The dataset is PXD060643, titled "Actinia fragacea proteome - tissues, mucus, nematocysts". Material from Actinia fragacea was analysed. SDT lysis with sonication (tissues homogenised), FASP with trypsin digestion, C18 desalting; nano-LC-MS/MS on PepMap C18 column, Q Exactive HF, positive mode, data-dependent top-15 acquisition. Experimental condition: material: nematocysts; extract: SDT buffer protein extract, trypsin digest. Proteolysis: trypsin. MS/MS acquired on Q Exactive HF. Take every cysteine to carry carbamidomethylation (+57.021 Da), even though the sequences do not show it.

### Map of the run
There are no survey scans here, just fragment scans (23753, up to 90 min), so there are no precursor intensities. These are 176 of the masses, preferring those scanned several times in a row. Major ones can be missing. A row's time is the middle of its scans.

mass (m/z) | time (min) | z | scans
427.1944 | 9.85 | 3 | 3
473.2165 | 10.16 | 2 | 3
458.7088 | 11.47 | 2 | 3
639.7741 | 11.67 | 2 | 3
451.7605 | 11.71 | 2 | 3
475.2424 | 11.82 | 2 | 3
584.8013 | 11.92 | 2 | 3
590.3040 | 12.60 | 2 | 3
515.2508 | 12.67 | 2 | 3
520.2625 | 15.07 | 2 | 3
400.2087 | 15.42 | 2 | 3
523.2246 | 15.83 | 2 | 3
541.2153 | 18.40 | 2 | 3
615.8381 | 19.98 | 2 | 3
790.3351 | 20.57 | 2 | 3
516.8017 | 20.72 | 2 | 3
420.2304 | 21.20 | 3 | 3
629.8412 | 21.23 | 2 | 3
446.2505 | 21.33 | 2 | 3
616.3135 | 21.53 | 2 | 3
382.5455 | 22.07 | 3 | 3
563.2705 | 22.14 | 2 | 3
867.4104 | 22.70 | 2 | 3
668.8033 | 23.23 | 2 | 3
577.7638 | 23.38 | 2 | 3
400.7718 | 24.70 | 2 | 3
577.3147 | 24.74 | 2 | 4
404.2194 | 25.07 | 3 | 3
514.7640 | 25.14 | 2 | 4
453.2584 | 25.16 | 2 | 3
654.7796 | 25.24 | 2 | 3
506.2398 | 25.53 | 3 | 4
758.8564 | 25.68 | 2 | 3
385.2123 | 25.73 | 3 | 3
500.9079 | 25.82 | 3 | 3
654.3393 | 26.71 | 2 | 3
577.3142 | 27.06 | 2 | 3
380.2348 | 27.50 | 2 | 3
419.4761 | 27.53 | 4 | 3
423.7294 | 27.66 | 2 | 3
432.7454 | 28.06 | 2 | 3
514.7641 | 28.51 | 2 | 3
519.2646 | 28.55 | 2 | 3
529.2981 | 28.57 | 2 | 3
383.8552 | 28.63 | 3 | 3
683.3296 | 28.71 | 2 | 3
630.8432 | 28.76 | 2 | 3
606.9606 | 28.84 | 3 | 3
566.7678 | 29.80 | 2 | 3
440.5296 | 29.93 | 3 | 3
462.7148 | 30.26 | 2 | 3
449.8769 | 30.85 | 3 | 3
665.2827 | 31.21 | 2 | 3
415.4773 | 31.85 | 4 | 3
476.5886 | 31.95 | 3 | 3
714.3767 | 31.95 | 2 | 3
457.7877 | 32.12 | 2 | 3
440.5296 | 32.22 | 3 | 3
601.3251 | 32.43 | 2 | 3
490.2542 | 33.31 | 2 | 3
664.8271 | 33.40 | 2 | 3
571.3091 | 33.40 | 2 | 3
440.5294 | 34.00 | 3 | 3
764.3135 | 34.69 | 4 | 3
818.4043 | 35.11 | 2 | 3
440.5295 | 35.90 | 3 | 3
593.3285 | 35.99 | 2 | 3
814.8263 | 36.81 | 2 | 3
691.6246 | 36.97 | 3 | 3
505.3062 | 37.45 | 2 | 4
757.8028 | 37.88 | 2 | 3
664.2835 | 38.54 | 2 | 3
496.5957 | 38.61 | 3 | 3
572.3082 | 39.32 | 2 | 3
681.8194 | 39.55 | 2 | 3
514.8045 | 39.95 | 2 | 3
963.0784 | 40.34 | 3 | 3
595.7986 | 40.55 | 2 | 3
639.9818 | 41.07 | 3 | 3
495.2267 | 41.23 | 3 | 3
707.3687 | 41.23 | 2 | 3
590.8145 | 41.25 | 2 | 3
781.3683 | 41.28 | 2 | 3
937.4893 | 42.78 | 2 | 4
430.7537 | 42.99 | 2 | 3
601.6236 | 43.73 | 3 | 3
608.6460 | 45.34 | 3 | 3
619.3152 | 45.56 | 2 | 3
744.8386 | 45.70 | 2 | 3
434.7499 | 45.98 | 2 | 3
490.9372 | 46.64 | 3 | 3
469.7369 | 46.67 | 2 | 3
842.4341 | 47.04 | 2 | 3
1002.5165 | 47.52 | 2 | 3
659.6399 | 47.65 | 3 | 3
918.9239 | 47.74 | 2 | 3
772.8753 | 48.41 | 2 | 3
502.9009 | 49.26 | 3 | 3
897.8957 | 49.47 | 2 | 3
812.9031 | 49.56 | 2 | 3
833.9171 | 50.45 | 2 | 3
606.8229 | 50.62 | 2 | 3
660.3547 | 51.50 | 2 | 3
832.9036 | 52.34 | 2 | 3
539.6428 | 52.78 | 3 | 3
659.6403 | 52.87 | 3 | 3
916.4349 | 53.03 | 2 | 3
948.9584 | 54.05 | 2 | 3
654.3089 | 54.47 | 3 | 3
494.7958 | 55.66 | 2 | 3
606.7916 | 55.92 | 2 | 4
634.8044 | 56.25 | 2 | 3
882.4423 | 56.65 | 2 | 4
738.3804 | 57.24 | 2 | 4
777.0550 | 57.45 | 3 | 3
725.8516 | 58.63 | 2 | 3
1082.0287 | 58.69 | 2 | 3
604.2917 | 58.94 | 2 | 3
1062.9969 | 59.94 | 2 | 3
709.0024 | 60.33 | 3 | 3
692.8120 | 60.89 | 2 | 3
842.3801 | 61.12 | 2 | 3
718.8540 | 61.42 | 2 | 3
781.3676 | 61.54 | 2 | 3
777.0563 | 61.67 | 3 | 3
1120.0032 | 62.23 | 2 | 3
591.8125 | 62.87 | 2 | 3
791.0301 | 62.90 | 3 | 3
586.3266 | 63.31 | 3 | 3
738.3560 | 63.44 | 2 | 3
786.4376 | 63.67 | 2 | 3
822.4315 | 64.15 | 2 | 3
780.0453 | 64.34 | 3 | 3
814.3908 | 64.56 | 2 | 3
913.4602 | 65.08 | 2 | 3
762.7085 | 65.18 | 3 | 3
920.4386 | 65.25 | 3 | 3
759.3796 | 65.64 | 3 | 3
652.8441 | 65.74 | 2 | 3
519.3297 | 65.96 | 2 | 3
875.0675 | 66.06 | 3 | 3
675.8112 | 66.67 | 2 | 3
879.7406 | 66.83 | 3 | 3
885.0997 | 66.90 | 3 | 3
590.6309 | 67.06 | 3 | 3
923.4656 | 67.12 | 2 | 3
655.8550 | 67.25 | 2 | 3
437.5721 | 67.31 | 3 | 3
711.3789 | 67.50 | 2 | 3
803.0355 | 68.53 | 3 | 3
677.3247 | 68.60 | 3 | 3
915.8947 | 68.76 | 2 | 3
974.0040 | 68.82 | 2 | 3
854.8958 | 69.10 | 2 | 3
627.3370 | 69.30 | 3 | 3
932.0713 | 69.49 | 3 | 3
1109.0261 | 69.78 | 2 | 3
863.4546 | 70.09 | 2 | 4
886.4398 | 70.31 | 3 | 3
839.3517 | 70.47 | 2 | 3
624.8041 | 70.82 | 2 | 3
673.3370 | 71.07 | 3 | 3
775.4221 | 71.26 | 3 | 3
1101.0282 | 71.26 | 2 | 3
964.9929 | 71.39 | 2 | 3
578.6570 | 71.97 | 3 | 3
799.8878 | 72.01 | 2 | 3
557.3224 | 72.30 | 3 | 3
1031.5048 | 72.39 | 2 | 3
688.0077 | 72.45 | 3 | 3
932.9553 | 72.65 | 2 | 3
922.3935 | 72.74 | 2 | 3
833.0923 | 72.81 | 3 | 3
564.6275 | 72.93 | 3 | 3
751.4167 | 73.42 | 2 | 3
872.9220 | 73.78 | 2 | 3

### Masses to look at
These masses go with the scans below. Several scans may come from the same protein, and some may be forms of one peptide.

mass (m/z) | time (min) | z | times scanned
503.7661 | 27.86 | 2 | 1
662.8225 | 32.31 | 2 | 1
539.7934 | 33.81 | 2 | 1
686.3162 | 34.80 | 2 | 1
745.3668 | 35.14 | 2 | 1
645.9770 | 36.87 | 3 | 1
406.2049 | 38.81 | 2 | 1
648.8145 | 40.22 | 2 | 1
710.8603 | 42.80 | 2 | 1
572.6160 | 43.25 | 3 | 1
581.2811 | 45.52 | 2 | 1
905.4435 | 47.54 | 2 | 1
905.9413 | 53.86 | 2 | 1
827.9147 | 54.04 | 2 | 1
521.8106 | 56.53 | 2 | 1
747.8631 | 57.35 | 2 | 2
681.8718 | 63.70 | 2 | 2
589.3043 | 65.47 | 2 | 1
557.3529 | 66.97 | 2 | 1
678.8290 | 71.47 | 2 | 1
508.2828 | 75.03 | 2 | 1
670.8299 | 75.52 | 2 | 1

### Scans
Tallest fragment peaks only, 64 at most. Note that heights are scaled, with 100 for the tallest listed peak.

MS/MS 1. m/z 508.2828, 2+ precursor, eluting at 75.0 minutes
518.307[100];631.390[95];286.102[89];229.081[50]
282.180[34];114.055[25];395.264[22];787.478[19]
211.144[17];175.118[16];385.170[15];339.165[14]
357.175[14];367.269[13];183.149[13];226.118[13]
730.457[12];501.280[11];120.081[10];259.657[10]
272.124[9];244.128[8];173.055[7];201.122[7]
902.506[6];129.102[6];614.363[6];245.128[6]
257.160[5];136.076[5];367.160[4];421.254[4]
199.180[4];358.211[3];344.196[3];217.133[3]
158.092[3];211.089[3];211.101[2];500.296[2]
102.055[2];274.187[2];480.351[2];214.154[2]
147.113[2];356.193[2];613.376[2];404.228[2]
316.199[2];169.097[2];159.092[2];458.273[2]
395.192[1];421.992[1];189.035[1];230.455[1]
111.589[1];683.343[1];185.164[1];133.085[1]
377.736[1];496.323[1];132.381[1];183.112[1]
Candidates, best first:
- (+42.01)-ADGVLPFVR (99%)
Source protein: Protein flightless-1 homolog (LOC116308690, A0A6P8J5N9, Actinia tenebrosa)
Peak assignments:
ion	m/z
b1	114.055
immonium F	120.081
y1-NH3	158.092
int. DG	173.055
y1	175.118
int. LP-CO	183.149
int. LP	211.144
int. PF-CO	217.133
b2	229.081
int. PF	245.128
y2-NH3	257.160
y4²⁺	259.657
int. DGV	272.124
y2	274.187
b3	286.102
y5²⁺	316.199
int. PFV	344.196
a4	357.175
int. LPF	358.211
b4-H2O	367.160
b4	385.170
y3-NH3	404.228
y3	421.254
y4-H2O	500.296
y4-NH3	501.280
y4	518.307
y5-NH3	614.363
y5	631.390
y6	730.457
y7	787.478
y8	902.506

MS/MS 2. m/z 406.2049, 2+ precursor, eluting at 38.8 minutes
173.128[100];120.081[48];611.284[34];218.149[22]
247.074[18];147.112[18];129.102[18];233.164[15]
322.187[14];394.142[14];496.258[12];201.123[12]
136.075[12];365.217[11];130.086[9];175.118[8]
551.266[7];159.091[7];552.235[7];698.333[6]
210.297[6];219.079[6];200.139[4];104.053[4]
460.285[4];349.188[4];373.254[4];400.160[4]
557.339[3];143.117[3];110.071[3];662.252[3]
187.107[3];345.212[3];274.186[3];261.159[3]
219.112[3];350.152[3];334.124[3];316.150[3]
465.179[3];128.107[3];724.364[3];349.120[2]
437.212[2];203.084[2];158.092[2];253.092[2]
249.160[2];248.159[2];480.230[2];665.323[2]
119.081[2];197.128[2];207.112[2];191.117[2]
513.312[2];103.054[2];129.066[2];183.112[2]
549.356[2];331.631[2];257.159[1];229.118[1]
Candidates, best first:
- SLDMFAK (99%)
Source protein: T-complex protein 1 subunit zeta-like (LOC116290380, A0A6P8HKX7, Actinia tenebrosa)
Peak assignments:
ion	m/z
immonium M	104.053
immonium F	120.081
y1-H2O	129.102
y1-NH3	130.086
y1	147.112
a2	173.128
b2-H2O	183.112
int. FA-CO	191.117
y2-H2O	200.139
b2	201.123
y2	218.149
int. DM-CO	219.079
int. FA	219.112
int. LD	229.118
int. DM	247.074
b3	316.150
int. MFA	350.152
y3	365.217
int. DMF	394.142
int. DMFA	465.179
y4	496.258
y5	611.284
y6	724.364

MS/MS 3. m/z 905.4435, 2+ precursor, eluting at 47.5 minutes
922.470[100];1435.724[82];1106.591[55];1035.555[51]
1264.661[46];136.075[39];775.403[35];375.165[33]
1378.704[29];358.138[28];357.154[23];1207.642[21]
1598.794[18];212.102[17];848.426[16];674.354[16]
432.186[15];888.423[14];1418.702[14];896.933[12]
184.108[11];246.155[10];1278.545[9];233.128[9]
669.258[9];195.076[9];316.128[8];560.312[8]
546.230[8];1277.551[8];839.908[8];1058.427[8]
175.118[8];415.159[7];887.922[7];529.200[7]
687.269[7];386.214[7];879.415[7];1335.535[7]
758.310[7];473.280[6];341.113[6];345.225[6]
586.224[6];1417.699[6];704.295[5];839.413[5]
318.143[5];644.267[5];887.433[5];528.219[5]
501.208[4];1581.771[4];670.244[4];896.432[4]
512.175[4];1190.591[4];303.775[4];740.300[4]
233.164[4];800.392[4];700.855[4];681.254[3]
Candidates, best first:
- NPYGNGTAIFTNSGAVAR (99%)
Source protein: methylmalonate-semialdehyde dehydrogenase (CoA acylating) (LOC116297478, A0A6P8IA40, Actinia tenebrosa)
Peak assignments:
ion	m/z
immonium Y	136.075
y1	175.118
a2	184.108
b2-NH3	195.076
b2	212.102
y2	246.155
int. PYG	318.143
y3	345.225
b3-H2O	357.154
b3-NH3	358.138
b3	375.165
b4-NH3	415.159
b4	432.186
y5	473.280
b5-H2O	528.219
b5-NH3	529.200
b5	546.230
y6	560.312
b6-NH3	586.224
y7	674.354
b7-NH3	687.269
b7	704.295
b8-NH3	758.310
y8	775.403
y17-H2O²⁺	839.413
y17-NH3²⁺	839.908
y17²⁺	848.426
b9	888.423
prec-H2O²⁺	896.432
prec-NH3²⁺	896.933
y9	922.470
y10	1035.555
y11	1106.591
y12	1207.642
y13	1264.661
y14	1378.704
y15-NH3	1418.702
y15	1435.724
y16-NH3	1581.771
y16	1598.794

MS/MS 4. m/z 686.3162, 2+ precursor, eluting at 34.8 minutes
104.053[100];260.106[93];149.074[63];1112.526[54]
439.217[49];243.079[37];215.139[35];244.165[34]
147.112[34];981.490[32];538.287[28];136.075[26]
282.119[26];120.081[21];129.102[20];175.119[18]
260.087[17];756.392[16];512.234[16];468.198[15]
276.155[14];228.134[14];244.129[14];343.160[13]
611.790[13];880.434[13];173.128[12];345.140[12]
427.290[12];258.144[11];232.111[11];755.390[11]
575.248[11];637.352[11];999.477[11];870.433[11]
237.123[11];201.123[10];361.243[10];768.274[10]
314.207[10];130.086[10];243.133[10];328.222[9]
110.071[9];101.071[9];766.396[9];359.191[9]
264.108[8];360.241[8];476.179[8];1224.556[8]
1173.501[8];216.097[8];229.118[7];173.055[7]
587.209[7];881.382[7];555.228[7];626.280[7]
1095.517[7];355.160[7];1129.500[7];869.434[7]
Candidates, best first:
- MQMTNEVVYEK (99%)
Source protein: U5 small nuclear ribonucleoprotein 200 kDa helicase (LOC116302199, A0A6P8IKU8, Actinia tenebrosa)
Peak assignments:
ion	m/z
immonium Q	101.071
immonium M	104.053
y1-H2O	129.102
y1-NH3	130.086
immonium Y	136.075
y1	147.112
int. EV-CO	201.123
int. TN	216.097
int. EV	229.118
a2	232.111
b2-NH3	243.079
y2-H2O	258.144
b2	260.106
y2	276.155
int. NEV	343.160
int. TNE	345.140
y3	439.217
int. MTNE	476.179
y4	538.287
y10-H2O²⁺	611.790
y5	637.352
y6	766.396
y7	880.434
y8	981.490
y9	1112.526

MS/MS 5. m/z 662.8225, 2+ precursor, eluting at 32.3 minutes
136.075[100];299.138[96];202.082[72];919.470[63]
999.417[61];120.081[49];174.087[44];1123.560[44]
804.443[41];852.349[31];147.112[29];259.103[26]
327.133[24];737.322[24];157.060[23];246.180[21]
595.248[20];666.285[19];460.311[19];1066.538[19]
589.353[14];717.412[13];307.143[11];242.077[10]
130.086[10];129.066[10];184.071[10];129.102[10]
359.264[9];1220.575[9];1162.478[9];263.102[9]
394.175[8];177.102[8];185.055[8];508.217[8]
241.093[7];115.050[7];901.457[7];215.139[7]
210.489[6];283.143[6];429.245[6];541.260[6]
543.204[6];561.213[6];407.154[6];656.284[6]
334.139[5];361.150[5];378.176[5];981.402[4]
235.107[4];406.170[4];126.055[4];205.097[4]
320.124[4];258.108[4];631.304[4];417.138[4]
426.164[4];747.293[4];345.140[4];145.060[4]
Candidates, best first:
- NSGFDSQETIVK (99%)
Source protein: T-complex protein 1 subunit zeta-like (LOC116290380, A0A6P8HKX7, Actinia tenebrosa)
Peak assignments:
ion	m/z
immonium F	120.081
y1-H2O	129.102
y1-NH3	130.086
int. SG	145.060
y1	147.112
a2	174.087
int. GF-CO	177.102
b2-H2O	184.071
b2-NH3	185.055
b2	202.082
int. GF	205.097
int. TI	215.139
int. FD-CO	235.107
b3-H2O	241.093
b3-NH3	242.077
y2	246.180
int. QE	258.108
b3	259.103
int. FD	263.102
int. GFD	320.124
int. SQE	345.140
y3	359.264
a4	378.176
b4	406.170
int. SGFD	407.154
y4	460.311
y5	589.353
y6	717.412
y7	804.443
y8-H2O	901.457
y8	919.470
y9	1066.538
y10	1123.560
Probable co-eluting peptide: YYFDAASNSCK (2+, m/z 663.28): y2 307.143, b2 327.133, y3 394.175, y4 508.217, y5 595.248, y6 666.285, y7 737.322, y8 852.349, y9 999.417, y10 1162.478

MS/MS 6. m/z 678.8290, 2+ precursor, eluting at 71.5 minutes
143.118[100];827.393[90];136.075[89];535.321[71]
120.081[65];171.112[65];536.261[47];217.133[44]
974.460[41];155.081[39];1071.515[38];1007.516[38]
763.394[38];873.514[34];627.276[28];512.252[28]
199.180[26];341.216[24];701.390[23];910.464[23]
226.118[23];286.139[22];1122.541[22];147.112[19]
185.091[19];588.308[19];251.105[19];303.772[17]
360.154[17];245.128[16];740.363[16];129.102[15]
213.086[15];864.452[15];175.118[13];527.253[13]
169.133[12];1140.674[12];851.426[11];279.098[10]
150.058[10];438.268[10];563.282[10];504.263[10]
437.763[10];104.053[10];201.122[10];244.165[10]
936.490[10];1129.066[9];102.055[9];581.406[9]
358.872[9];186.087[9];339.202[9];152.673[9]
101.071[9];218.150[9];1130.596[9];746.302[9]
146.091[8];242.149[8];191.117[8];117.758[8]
Candidates, best first:
- GIDPFSLDM(+15.99)FAK (99%)
Source protein: T-complex protein 1 subunit zeta-like (LOC116290380, A0A6P8HKX7, Actinia tenebrosa)
Peak assignments:
ion	m/z
immonium M	104.053
immonium F	120.081
y1-H2O	129.102
a2	143.118
y1	147.112
b2	171.112
int. DP-CO	185.091
y2-NH3	201.122
int. DP	213.086
int. PF-CO	217.133
y2	218.150
int. PF	245.128
b3	286.139
int. DPF	360.154
y9-CH4SO²⁺	504.263
y4	512.252
y9-H2O²⁺	527.253
y9²⁺	536.261
y5-CH4SO	563.282
y5	627.276
y6	740.363
y7-CH4SO	763.394
y7	827.393
y8-CH4SO	910.464
y8	974.460
y9-CH4SO	1007.516
y9	1071.515
y10-CH4SO	1122.541

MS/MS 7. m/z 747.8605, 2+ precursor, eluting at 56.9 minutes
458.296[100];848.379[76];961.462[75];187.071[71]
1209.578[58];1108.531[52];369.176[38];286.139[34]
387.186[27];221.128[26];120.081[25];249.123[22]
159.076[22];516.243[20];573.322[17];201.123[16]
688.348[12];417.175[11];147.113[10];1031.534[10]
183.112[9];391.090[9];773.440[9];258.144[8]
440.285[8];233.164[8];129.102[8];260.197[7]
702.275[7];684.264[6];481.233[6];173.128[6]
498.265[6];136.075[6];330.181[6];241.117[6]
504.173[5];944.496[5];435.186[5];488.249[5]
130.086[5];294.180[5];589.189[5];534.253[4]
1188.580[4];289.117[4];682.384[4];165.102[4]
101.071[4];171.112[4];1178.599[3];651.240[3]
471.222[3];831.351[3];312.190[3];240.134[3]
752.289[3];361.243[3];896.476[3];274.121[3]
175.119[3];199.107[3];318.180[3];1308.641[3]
Candidates, best first:
- DAVTFICDDPTIK (99%)
Source protein: methylmalonate-semialdehyde dehydrogenase (CoA acylating) (LOC116297478, A0A6P8IA40, Actinia tenebrosa)
Peak assignments:
ion	m/z
immonium F	120.081
y1-H2O	129.102
y1-NH3	130.086
y1	147.113
a2	159.076
int. AV	171.112
int. VT-CO	173.128
int. VT-H2O	183.112
b2	187.071
int. PT	199.107
int. VT	201.123
int. TF-CO	221.128
int. TF	249.123
a3	258.144
y2	260.197
int. IC	274.121
b3	286.139
int. PTI-H2O	294.180
int. PTI	312.190
y3	361.243
b4-H2O	369.176
b4	387.186
int. CDD	391.090
y4-H2O	440.285
y4	458.296
y8²⁺	481.233
int. ICDD	504.173
b5-H2O	516.243
b5	534.253
y5	573.322
y6	688.348
y7-NH3	831.351
y7	848.379
y8	961.462
y9	1108.531
y10	1209.578
y11	1308.641

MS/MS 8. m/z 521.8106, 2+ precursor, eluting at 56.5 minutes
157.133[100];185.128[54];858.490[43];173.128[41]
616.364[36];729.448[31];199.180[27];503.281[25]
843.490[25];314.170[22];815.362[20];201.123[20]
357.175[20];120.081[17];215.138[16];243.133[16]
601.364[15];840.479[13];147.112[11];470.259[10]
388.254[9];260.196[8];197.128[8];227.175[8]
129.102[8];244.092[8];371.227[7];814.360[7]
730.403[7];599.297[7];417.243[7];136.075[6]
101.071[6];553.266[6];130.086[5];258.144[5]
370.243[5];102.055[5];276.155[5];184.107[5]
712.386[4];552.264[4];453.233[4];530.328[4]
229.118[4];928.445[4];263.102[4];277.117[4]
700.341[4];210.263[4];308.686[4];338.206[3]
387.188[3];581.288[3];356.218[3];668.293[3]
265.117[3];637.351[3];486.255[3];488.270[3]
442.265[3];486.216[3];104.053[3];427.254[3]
Candidates, best first:
- ALEILDQIK (99%)
Source protein: T-complex protein 1 subunit zeta-like (LOC116290380, A0A6P8HKX7, Actinia tenebrosa)
Peak assignments:
ion	m/z
immonium Q	101.071
immonium E	102.055
y1-H2O	129.102
y1-NH3	130.086
y1	147.112
a2	157.133
b2	185.128
int. IL-CO	199.180
int. LE-CO	215.138
int. IL	227.175
int. LD	229.118
int. LE	243.133
int. DQ	244.092
y2	260.196
y5²⁺	308.686
b3	314.170
int. LEI-H2O	338.206
int. LEI	356.218
int. LDQ	357.175
y3-H2O	370.243
y3-NH3	371.227
y3	388.254
b4	427.254
int. ILDQ	470.259
y4-NH3	486.255
y4	503.281
y5	616.364
b6-H2O	637.351
y6	729.448
y7-H2O	840.479
y7	858.490
Probable co-eluting peptide: TVLEALGNVK (2+, m/z 522.31): b2 201.123, y4 417.243, y5 530.328, y6 601.364, y7 730.403, y8 843.490

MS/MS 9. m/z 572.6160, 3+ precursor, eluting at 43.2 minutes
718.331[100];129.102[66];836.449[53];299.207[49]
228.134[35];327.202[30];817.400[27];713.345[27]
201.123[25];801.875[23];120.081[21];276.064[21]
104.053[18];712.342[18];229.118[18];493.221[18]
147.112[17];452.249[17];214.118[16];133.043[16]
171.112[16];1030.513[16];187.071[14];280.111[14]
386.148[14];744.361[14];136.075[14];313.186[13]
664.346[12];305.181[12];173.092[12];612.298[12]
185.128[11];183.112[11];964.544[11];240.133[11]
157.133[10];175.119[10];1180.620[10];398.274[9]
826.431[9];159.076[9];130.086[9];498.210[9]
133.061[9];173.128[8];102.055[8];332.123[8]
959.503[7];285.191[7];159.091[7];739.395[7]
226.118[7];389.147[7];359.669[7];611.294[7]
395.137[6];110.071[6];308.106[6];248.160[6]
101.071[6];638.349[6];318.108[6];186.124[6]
Candidates, best first:
- IDCFSEKPTSVFGTK (99%)
Source protein: Nucleolar protein 56 (LOC116298072, A0A6P8IAM0, Actinia tenebrosa)
Peak assignments:
ion	m/z
immonium E	102.055
immonium F	120.081
y1-H2O	129.102
y1-NH3	130.086
immonium C(cam)	133.043
y1	147.112
a2	201.123
b2	229.118
y2	248.160
y3	305.181
b3	389.147
int. CFS	395.137
y4	452.249
y6	638.349
y12²⁺	664.346
y7	739.395
y13²⁺	744.361
y14²⁺	801.875
y8	836.449
y9	964.544
y11	1180.620
Probable co-eluting peptide: LGGVVPQCWK (2+, m/z 572.30): b2 171.112, b3 228.134, b4 327.202, y3 493.221, y5 718.331, y6 817.400, y9 1030.513

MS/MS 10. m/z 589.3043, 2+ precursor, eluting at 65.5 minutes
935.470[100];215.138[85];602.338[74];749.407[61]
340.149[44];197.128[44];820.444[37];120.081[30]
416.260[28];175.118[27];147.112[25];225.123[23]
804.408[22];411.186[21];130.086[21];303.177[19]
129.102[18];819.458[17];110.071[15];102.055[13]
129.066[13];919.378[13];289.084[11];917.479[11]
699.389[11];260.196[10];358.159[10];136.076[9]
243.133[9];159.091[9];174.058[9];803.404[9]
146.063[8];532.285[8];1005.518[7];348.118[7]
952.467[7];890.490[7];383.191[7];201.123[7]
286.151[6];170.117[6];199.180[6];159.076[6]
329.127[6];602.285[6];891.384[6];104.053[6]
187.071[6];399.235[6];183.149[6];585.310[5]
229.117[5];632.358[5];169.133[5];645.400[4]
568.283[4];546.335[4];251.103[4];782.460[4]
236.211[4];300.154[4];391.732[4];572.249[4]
Candidates, best first:
- EIDAFWLQR (99%)
Source protein: U5 small nuclear ribonucleoprotein 200 kDa helicase (LOC116302199, A0A6P8IKU8, Actinia tenebrosa)
Peak assignments:
ion	m/z
a1	102.055
immonium F	120.081
int. DA-CO	159.076
immonium W	159.091
y1	175.118
int. DA	187.071
int. ID-CO	201.123
a2	215.138
b2-H2O	225.123
int. ID	229.117
b2	243.133
y2-NH3	286.151
int. IDA	300.154
y2	303.177
b3-H2O	340.149
b3	358.159
y3-NH3	399.235
b4-H2O	411.186
y3	416.260
y4-NH3	585.310
y4	602.338
y5	749.407
y6	820.444
y7	935.470

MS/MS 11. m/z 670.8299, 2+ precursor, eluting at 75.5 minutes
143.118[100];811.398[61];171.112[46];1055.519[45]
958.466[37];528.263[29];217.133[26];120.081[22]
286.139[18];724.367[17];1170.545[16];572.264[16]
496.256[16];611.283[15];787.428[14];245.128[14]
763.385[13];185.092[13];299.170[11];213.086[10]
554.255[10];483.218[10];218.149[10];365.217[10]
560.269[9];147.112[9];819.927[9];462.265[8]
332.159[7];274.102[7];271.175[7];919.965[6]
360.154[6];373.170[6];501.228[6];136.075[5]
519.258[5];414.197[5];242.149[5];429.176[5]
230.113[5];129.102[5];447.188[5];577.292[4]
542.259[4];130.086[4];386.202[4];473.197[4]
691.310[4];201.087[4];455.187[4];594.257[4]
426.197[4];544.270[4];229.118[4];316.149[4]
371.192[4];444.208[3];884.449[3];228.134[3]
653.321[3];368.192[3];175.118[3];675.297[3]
Against scan 6, the neutral mass is about 16.00 Da lighter. The peaks in common include scan 6's b2, b3, y1 and y2. Moved by the same mass: that scan's y4 to 496.256, y5 to 611.283, y6 to 724.367, y7 to 811.398, y8 to 958.466.
Candidates, best first:
- GIDPFSLDMFAK (99%)
Source protein: T-complex protein 1 subunit zeta-like (LOC116290380, A0A6P8HKX7, Actinia tenebrosa)
Peak assignments:
ion	m/z
immonium F	120.081
y1-H2O	129.102
y1-NH3	130.086
a2	143.118
y1	147.112
b2	171.112
int. DP-CO	185.092
int. DP	213.086
int. PF-CO	217.133
y2	218.149
int. ID	229.118
int. PF	245.128
b3	286.139
int. SLD	316.149
int. PFS	332.159
int. DPF	360.154
y3	365.217
int. DPFS	447.188
y4	496.256
y9-H2O²⁺	519.258
y9²⁺	528.263
int. PFSLD	560.269
y5-NH3	594.257
y5	611.283
int. PFSLDM	691.310
y6	724.367
y7	811.398
y8	958.466
y9	1055.519
y10	1170.545

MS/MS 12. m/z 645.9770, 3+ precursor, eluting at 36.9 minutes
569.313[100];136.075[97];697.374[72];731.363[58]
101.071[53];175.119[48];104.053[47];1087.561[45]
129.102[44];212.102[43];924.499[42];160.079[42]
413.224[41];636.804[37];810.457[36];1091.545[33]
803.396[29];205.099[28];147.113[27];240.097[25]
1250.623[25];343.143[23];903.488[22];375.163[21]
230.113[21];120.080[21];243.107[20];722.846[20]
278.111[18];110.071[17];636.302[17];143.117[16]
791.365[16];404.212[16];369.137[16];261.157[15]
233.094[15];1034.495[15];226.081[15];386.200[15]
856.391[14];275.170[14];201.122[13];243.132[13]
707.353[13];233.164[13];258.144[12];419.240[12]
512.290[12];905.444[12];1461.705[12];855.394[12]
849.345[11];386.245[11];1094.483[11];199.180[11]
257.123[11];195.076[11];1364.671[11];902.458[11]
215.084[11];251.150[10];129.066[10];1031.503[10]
Candidates, best first:
- MTQNPNYYNLQGVTHR (99%)
Source protein: U5 small nuclear ribonucleoprotein 200 kDa helicase (LOC116302199, A0A6P8IKU8, Actinia tenebrosa)
Peak assignments:
ion	m/z
immonium Q	101.071
immonium M	104.053
immonium H	110.071
immonium Y	136.075
y1	175.119
int. VT	201.122
a2	205.099
int. NP	212.102
b2-H2O	215.084
int. TQ	230.113
b2	233.094
int. QN	243.107
int. GVT	258.144
int. NY	278.111
b3-H2O	343.143
int. PNY	375.163
int. QGVT	386.200
y3	413.224
y4	512.290
y5	569.313
y6	697.374
y12-NH3²⁺	722.846
y12²⁺	731.363
y7	810.457
b7	849.345
y8	924.499
y9	1087.561
y10	1250.623
y11	1364.671
y12	1461.705

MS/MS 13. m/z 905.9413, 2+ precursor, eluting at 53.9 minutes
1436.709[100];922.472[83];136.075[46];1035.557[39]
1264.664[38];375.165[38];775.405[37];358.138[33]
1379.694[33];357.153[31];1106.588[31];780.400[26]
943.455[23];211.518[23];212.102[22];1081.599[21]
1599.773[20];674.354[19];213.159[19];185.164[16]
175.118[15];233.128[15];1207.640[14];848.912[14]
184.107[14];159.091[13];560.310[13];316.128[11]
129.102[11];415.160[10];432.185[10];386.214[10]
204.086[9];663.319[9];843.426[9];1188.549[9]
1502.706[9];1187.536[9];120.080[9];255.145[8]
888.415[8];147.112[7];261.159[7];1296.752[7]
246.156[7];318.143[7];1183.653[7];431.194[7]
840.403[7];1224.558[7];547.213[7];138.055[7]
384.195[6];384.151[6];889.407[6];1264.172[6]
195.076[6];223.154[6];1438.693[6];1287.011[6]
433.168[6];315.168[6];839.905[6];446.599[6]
Against scan 3, this peptide measures about 1.00 Da heavier. Shared peaks include scan 3's y6, y7, y8, y9, y10, y11, y12 and y13. Moved by the same mass: scan 3's b5 to 547.213, b9 to 889.407, y14 to 1379.694, y15 to 1436.709, y16 to 1599.773.
Candidates, best first:
- NPYGN(+0.98)GTAIFTNSGAVAR (99%)
Source protein: methylmalonate-semialdehyde dehydrogenase (CoA acylating) (LOC116297478, A0A6P8IA40, Actinia tenebrosa)
Peak assignments:
ion	m/z
immonium F	120.080
immonium Y	136.075
y1	175.118
a2	184.107
b2-NH3	195.076
b2	212.102
y2	246.156
int. IF	261.159
int. SGAV	315.168
int. PYG	318.143
b3-H2O	357.153
b3-NH3	358.138
b3	375.165
b4-NH3	415.160
b4	432.185
int. PYGN(+0.98)	433.168
b5	547.213
y6	560.310
y7	674.354
y8	775.405
y17-H2O²⁺	839.905
y17-NH3²⁺	840.403
y17²⁺	848.912
b9	889.407
y9	922.472
y10	1035.557
y11	1106.588
y12	1207.640
y13	1264.664
y14	1379.694
y15	1436.709
y16	1599.773

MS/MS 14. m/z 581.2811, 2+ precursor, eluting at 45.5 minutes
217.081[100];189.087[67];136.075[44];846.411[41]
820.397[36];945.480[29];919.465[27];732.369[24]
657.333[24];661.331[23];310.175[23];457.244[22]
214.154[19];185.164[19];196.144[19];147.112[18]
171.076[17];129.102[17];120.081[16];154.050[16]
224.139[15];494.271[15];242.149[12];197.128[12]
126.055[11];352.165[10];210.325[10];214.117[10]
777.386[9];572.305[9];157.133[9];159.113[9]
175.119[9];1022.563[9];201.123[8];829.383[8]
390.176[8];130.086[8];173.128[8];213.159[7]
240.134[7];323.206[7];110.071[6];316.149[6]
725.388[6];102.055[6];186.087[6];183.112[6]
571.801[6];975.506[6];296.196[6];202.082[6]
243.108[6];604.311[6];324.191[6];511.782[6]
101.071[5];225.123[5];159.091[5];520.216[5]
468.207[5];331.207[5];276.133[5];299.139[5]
Candidates, best first:
- SEVNAGFFYK (99%)
Source protein: T-complex protein 1 subunit zeta-like (LOC116290380, A0A6P8HKX7, Actinia tenebrosa)
Peak assignments:
ion	m/z
immonium E	102.055
immonium F	120.081
y1-H2O	129.102
y1-NH3	130.086
immonium Y	136.075
y1	147.112
int. NA	186.087
a2	189.087
int. VN	214.117
b2	217.081
int. NAG	243.108
int. AGF	276.133
y2	310.175
b3	316.149
int. GFF	352.165
int. NAGF	390.176
y3	457.244
y4	604.311
y5	661.331
y6	732.369
y7-NH3	829.383
y7	846.411
y8	945.480
Probable co-eluting peptide: QLVYYYGVR (2+, m/z 580.81): y1 175.119, b2 242.149, y3 331.207, y4 494.271, y5 657.333, y6 820.397, y7 919.465

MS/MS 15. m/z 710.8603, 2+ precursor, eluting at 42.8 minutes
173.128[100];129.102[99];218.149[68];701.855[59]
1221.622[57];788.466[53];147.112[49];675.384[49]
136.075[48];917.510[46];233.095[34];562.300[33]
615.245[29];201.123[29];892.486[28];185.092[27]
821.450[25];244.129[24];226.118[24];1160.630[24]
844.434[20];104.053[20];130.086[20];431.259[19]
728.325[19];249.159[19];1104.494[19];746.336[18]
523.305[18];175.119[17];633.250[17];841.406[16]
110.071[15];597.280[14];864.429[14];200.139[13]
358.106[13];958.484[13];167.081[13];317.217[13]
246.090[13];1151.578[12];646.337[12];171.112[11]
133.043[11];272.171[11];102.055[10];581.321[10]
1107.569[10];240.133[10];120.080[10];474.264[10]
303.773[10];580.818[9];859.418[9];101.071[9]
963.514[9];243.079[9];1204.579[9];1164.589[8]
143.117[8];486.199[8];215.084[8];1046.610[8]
Candidates, best first:
- EMDKEILMNVAK (99%)
Source protein: T-complex protein 1 subunit zeta-like (LOC116290380, A0A6P8HKX7, Actinia tenebrosa)
Peak assignments:
ion	m/z
a1	102.055
immonium M	104.053
y1-H2O	129.102
y1-NH3	130.086
int. VA-CO	143.117
y1	147.112
int. VA	171.112
y2-H2O	200.139
y2-NH3	201.123
y2	218.149
a2	233.095
b2-H2O	243.079
int. DK	244.129
int. MN	246.090
y3	317.217
b3-H2O	358.106
y4	431.259
b4-H2O	486.199
y9²⁺	523.305
y5	562.300
y10²⁺	580.818
y10²⁺ isotope	581.321
b5-H2O	615.245
b5	633.250
y11²⁺	646.337
y6	675.384
prec-H2O²⁺	701.855
b6-H2O	728.325
b6	746.336
y7	788.466
b7-H2O	841.406
b7	859.418
y8	917.510
b9	1104.494
y10	1160.630

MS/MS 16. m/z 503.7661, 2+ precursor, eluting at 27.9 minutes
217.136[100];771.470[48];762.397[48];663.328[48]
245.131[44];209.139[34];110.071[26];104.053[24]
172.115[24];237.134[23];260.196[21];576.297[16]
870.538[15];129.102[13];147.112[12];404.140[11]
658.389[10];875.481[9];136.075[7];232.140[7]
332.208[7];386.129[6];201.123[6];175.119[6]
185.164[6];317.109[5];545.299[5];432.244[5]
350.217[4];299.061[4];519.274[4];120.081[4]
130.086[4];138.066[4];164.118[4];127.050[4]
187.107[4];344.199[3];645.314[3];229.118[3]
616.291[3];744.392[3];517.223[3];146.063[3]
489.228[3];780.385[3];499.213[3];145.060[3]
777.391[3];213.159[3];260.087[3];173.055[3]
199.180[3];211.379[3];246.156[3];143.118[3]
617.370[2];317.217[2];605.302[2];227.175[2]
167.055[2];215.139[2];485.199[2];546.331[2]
Candidates, best first:
- MLVSGSGDIK (99%)
Source protein: T-complex protein 1 subunit zeta-like (LOC116290380, A0A6P8HKX7, Actinia tenebrosa)
Peak assignments:
ion	m/z
immonium M	104.053
int. SG-H2O	127.050
y1-H2O	129.102
y1-NH3	130.086
int. SG	145.060
y1	147.112
int. GD	173.055
int. LV-CO	185.164
int. VS	187.107
int. DI-CO	201.123
int. LV	213.159
a2	217.136
int. DI	229.118
b2	245.131
int. SGD	260.087
y2	260.196
int. GSGD	317.109
b3	344.199
y4	432.244
y5	519.274
y6	576.297
y7-H2O	645.314
y7	663.328
y8-H2O	744.392
y8	762.397
y9	875.481
Probable co-eluting peptide: HVILLAEGR (2+, m/z 504.30): y1 175.119, y2 232.140, b2 237.134, b3 350.217, y5 545.299, y6 658.389, y7 771.470, y8 870.538

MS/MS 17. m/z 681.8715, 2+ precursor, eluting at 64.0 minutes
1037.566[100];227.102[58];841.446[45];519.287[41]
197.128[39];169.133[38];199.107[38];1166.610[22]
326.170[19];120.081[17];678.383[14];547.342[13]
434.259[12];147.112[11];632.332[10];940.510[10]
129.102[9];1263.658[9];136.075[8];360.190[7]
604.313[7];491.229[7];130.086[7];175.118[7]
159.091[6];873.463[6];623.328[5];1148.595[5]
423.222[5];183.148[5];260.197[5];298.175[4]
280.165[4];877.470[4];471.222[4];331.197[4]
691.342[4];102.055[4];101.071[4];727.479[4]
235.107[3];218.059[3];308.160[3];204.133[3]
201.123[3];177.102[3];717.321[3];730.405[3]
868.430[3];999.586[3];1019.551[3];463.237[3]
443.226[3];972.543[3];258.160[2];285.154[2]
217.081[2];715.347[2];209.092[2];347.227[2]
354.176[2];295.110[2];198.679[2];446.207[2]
Candidates, best first:
- VPEPVYMISSLK (99%)
Source protein: Protein flightless-1 homolog (LOC116308690, A0A6P8J5N9, Actinia tenebrosa)
Peak assignments:
ion	m/z
immonium E	102.055
y1-H2O	129.102
y1-NH3	130.086
immonium Y	136.075
y1	147.112
a2	169.133
b2	197.128
int. PE-CO	199.107
int. IS	201.123
int. PE-H2O	209.092
int. PE	227.102
y2	260.197
int. YM	295.110
a3	298.175
b3-H2O	308.160
b3	326.170
y3	347.227
int. PVY	360.190
b4	423.222
y4	434.259
int. PVYM	491.229
y9²⁺	519.287
y5	547.342
int. PVYMI	604.313
y11-H2O²⁺	623.328
y11²⁺	632.332
y6	678.383
int. PVYMIS	691.342
int. PEPVYM	717.321
y7	841.446
y8	940.510
y9-H2O	1019.551
y9	1037.566
y10-H2O	1148.595
y10	1166.610
y11	1263.658

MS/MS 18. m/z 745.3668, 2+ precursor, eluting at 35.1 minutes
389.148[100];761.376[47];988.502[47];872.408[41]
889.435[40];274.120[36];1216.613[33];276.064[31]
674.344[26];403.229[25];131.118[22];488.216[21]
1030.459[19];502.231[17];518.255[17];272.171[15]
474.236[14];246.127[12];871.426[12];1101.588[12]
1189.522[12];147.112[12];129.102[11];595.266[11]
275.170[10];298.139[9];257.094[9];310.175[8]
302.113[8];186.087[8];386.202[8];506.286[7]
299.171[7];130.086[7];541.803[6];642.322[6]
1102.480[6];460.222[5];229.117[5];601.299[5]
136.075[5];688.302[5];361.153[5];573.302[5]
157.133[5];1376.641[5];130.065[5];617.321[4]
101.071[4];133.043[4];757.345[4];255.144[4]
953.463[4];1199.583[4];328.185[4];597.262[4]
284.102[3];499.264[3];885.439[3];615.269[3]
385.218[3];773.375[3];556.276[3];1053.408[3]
Candidates, best first:
- ICDLVQSGVDQGAK (99%)
Source protein: methylmalonate-semialdehyde dehydrogenase (CoA acylating) (LOC116297478, A0A6P8IA40, Actinia tenebrosa)
Peak assignments:
ion	m/z
immonium Q	101.071
y1-H2O	129.102
y1-NH3	130.086
immonium C(cam)	133.043
y1	147.112
int. QG	186.087
int. DL	229.117
a2	246.127
b2	274.120
y3	275.170
int. CD	276.064
int. DLV	328.185
a3	361.153
y4-H2O	385.218
y4-NH3	386.202
b3	389.148
y4	403.229
a4	474.236
int. CDLV	488.216
b4	502.231
y5	518.255
a5	573.302
b5	601.299
y6	617.321
y7	674.344
y8	761.376
y9-H2O	871.426
y9-NH3	872.408
y9	889.435
y10	988.502
y11	1101.588
y12-NH3	1199.583
y12	1216.613
y13	1376.641

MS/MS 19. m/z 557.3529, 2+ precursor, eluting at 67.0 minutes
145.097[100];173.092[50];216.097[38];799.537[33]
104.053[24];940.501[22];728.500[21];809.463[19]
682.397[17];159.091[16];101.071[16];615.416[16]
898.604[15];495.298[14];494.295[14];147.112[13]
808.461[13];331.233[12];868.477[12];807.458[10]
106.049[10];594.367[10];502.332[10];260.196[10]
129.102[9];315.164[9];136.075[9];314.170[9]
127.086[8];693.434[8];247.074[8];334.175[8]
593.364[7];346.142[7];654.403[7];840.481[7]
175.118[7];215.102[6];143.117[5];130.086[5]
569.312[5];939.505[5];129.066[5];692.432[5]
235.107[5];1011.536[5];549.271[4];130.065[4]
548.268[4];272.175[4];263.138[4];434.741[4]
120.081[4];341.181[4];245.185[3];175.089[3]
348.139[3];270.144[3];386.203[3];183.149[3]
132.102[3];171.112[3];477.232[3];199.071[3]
Candidates, best first:
- TNVALLTILR (99%)
Source protein: U5 small nuclear ribonucleoprotein 200 kDa helicase (LOC116302199, A0A6P8IKU8, Actinia tenebrosa)
Peak assignments:
ion	m/z
y1	175.118
b2-NH3	199.071
b2	216.097
b3	315.164
b4	386.203
y4	502.332
y5	615.416
y6	728.500
y7	799.537
y8	898.604

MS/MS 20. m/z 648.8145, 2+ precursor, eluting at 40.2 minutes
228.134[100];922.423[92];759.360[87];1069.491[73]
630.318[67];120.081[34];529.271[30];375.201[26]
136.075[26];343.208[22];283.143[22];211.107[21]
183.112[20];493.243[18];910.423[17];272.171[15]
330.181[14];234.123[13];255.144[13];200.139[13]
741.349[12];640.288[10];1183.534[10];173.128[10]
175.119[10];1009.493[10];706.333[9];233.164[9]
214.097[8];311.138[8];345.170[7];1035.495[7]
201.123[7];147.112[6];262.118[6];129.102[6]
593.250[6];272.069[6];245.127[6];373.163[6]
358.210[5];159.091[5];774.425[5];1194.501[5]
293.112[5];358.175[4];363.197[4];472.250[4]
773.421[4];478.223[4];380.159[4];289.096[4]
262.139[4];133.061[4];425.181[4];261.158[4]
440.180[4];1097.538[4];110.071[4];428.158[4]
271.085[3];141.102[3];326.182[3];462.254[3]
Candidates, best first:
- LNFYETGEAPR (99%)
Source protein: Nucleolar protein 56 (LOC116298072, A0A6P8IAM0, Actinia tenebrosa)
Peak assignments:
ion	m/z
immonium F	120.081
immonium Y	136.075
y1	175.119
a2	200.139
b2-NH3	211.107
b2	228.134
int. NF-CO	234.123
y2-NH3	255.144
int. NF	262.118
y2	272.171
int. FY-CO	283.143
int. YE	293.112
int. FY	311.138
y3-NH3	326.182
y3	343.208
b3-NH3	358.175
b3	375.201
int. NFY	425.181
int. FYE	440.180
y4	472.250
y5	529.271
y6	630.318
y7-H2O	741.349
y7	759.360
y8	922.423
y9	1069.491
y10	1183.534

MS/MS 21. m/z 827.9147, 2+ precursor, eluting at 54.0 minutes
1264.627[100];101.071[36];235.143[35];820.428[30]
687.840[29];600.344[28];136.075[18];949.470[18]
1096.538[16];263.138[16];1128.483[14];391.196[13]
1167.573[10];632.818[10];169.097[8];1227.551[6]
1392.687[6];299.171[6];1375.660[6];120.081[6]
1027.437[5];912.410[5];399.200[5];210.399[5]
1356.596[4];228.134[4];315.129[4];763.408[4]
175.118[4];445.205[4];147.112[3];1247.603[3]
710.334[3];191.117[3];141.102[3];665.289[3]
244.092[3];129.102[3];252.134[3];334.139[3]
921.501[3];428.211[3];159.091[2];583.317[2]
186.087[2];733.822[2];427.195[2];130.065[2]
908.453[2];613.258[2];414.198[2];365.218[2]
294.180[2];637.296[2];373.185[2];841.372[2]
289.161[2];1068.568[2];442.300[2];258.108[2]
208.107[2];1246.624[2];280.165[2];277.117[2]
Candidates, best first:
- YVQPAFEGYPTLNR (99%)
Source protein: U5 small nuclear ribonucleoprotein 200 kDa helicase (LOC116302199, A0A6P8IKU8, Actinia tenebrosa)
Peak assignments:
ion	m/z
immonium Q	101.071
immonium F	120.081
immonium Y	136.075
int. PA-CO	141.102
int. PA	169.097
y1	175.118
int. VQ	228.134
a2	235.143
b2	263.138
int. FE	277.117
y2	289.161
int. FEG	334.139
b3-H2O	373.185
b3	391.196
int. PAFE	445.205
y5-NH3	583.317
y5	600.344
y11²⁺	632.818
int. PAFEGY	665.289
y12-H2O²⁺	687.840
y6	763.408
y7	820.428
y8	949.470
y9	1096.538
y10	1167.573
y11-H2O	1246.624
y11-NH3	1247.603
y11	1264.627
y12-NH3	1375.660
y12	1392.687

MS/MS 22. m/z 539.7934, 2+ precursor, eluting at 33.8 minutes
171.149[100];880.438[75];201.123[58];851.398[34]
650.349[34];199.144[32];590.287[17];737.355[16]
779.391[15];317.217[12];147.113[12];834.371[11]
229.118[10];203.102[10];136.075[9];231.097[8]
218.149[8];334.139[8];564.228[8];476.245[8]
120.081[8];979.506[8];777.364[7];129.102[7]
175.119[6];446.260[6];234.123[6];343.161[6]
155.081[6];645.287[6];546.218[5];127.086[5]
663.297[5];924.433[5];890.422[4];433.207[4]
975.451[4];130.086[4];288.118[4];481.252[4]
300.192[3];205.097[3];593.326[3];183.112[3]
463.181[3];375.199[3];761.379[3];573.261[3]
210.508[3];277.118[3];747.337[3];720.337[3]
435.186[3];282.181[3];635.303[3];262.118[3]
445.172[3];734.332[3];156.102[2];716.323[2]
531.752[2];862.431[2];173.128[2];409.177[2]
Candidates, best first:
- VVTEGFEVAK (99%)
Source protein: T-complex protein 1 subunit zeta-like (LOC116290380, A0A6P8HKX7, Actinia tenebrosa)
Peak assignments:
ion	m/z
immonium F	120.081
y1-H2O	129.102
y1-NH3	130.086
y1	147.113
a2	171.149
b2	199.144
y2-NH3	201.123
int. TE-CO	203.102
int. GF	205.097
y2	218.149
int. EV	229.118
int. TE	231.097
int. FE	277.118
b3-H2O	282.181
int. TEG	288.118
b3	300.192
y3	317.217
int. EGF	334.139
int. GFEV	433.207
int. TEGF	435.186
y4	446.260
int. EGFE	463.181
y9-H2O²⁺	481.252
y5	593.326
y6	650.349
y7-H2O	761.379
y7	779.391
y8-H2O	862.431
y8	880.438
y9	979.506

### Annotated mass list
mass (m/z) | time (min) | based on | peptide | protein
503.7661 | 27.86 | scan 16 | MLVSGSGDIK | T-complex protein 1 subunit zeta-like (A0A6P8HKX7)
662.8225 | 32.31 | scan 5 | NSGFDSQETIVK | T-complex protein 1 subunit zeta-like (A0A6P8HKX7)
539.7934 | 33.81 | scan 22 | VVTEGFEVAK | T-complex protein 1 subunit zeta-like (A0A6P8HKX7)
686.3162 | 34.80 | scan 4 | MQMTNEVVYEK | U5 small nuclear ribonucleoprotein 200 kDa helicase (A0A6P8IKU8)
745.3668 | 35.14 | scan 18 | ICDLVQSGVDQGAK | methylmalonate-semialdehyde dehydrogenase (CoA acylating) (A0A6P8IA40)
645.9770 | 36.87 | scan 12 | MTQNPNYYNLQGVTHR | U5 small nuclear ribonucleoprotein 200 kDa helicase (A0A6P8IKU8)
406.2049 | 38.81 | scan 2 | SLDMFAK | T-complex protein 1 subunit zeta-like (A0A6P8HKX7)
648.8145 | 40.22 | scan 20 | LNFYETGEAPR | Nucleolar protein 56 (A0A6P8IAM0)
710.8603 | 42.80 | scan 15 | EMDKEILMNVAK | T-complex protein 1 subunit zeta-like (A0A6P8HKX7)
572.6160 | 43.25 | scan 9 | IDCFSEKPTSVFGTK | Nucleolar protein 56 (A0A6P8IAM0)
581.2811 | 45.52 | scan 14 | SEVNAGFFYK | T-complex protein 1 subunit zeta-like (A0A6P8HKX7)
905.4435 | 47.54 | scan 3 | NPYGNGTAIFTNSGAVAR | methylmalonate-semialdehyde dehydrogenase (CoA acylating) (A0A6P8IA40)
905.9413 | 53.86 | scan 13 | NPYGN(+0.98)GTAIFTNSGAVAR | methylmalonate-semialdehyde dehydrogenase (CoA acylating) (A0A6P8IA40)
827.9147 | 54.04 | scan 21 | YVQPAFEGYPTLNR | U5 small nuclear ribonucleoprotein 200 kDa helicase (A0A6P8IKU8)
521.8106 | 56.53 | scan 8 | ALEILDQIK | T-complex protein 1 subunit zeta-like (A0A6P8HKX7)
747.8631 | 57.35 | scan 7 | DAVTFICDDPTIK | methylmalonate-semialdehyde dehydrogenase (CoA acylating) (A0A6P8IA40)
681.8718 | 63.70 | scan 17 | VPEPVYMISSLK | Protein flightless-1 homolog (A0A6P8J5N9)
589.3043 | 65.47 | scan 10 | EIDAFWLQR | U5 small nuclear ribonucleoprotein 200 kDa helicase (A0A6P8IKU8)
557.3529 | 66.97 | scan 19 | TNVALLTILR | U5 small nuclear ribonucleoprotein 200 kDa helicase (A0A6P8IKU8)
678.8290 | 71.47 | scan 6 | GIDPFSLDM(+15.99)FAK | T-complex protein 1 subunit zeta-like (A0A6P8HKX7)
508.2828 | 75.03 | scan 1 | (+42.01)-ADGVLPFVR | Protein flightless-1 homolog (A0A6P8J5N9)
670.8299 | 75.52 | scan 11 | GIDPFSLDMFAK | T-complex protein 1 subunit zeta-like (A0A6P8HKX7)

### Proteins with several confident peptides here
- Scans 1 and 17: 2 peptides of Protein flightless-1 homolog (LOC116308690, A0A6P8J5N9, Actinia tenebrosa). These scans cover residues 2-10 and 237-248 of its 1265 residues.
- Scans 2, 5, 6, 8, 11, 14, 15, 16 and 22: 8 peptides of T-complex protein 1 subunit zeta-like (LOC116290380, A0A6P8HKX7, Actinia tenebrosa). These scans cover residues 46-55, 118-127, 130-138, 142-153, 242-251, 296-307 and 454-465 of its 531 residues.
- Scans 3, 7, 13 and 18: 3 peptides of methylmalonate-semialdehyde dehydrogenase (CoA acylating) (LOC116297478, A0A6P8IA40, Actinia tenebrosa). These scans cover residues 233-245, 357-370 and 431-448 of its 524 residues.
- Scans 4, 10, 12, 19 and 21: 5 peptides of U5 small nuclear ribonucleoprotein 200 kDa helicase (LOC116302199, A0A6P8IKU8, Actinia tenebrosa). These scans cover residues 257-265, 462-475, 502-511, 693-703 and 1756-1771 of its 2131 residues.
- Scans 9 and 20: 2 peptides of Nucleolar protein 56 (LOC116298072, A0A6P8IAM0, Actinia tenebrosa). These scans cover residues 383-397 and 406-416 of its 526 residues.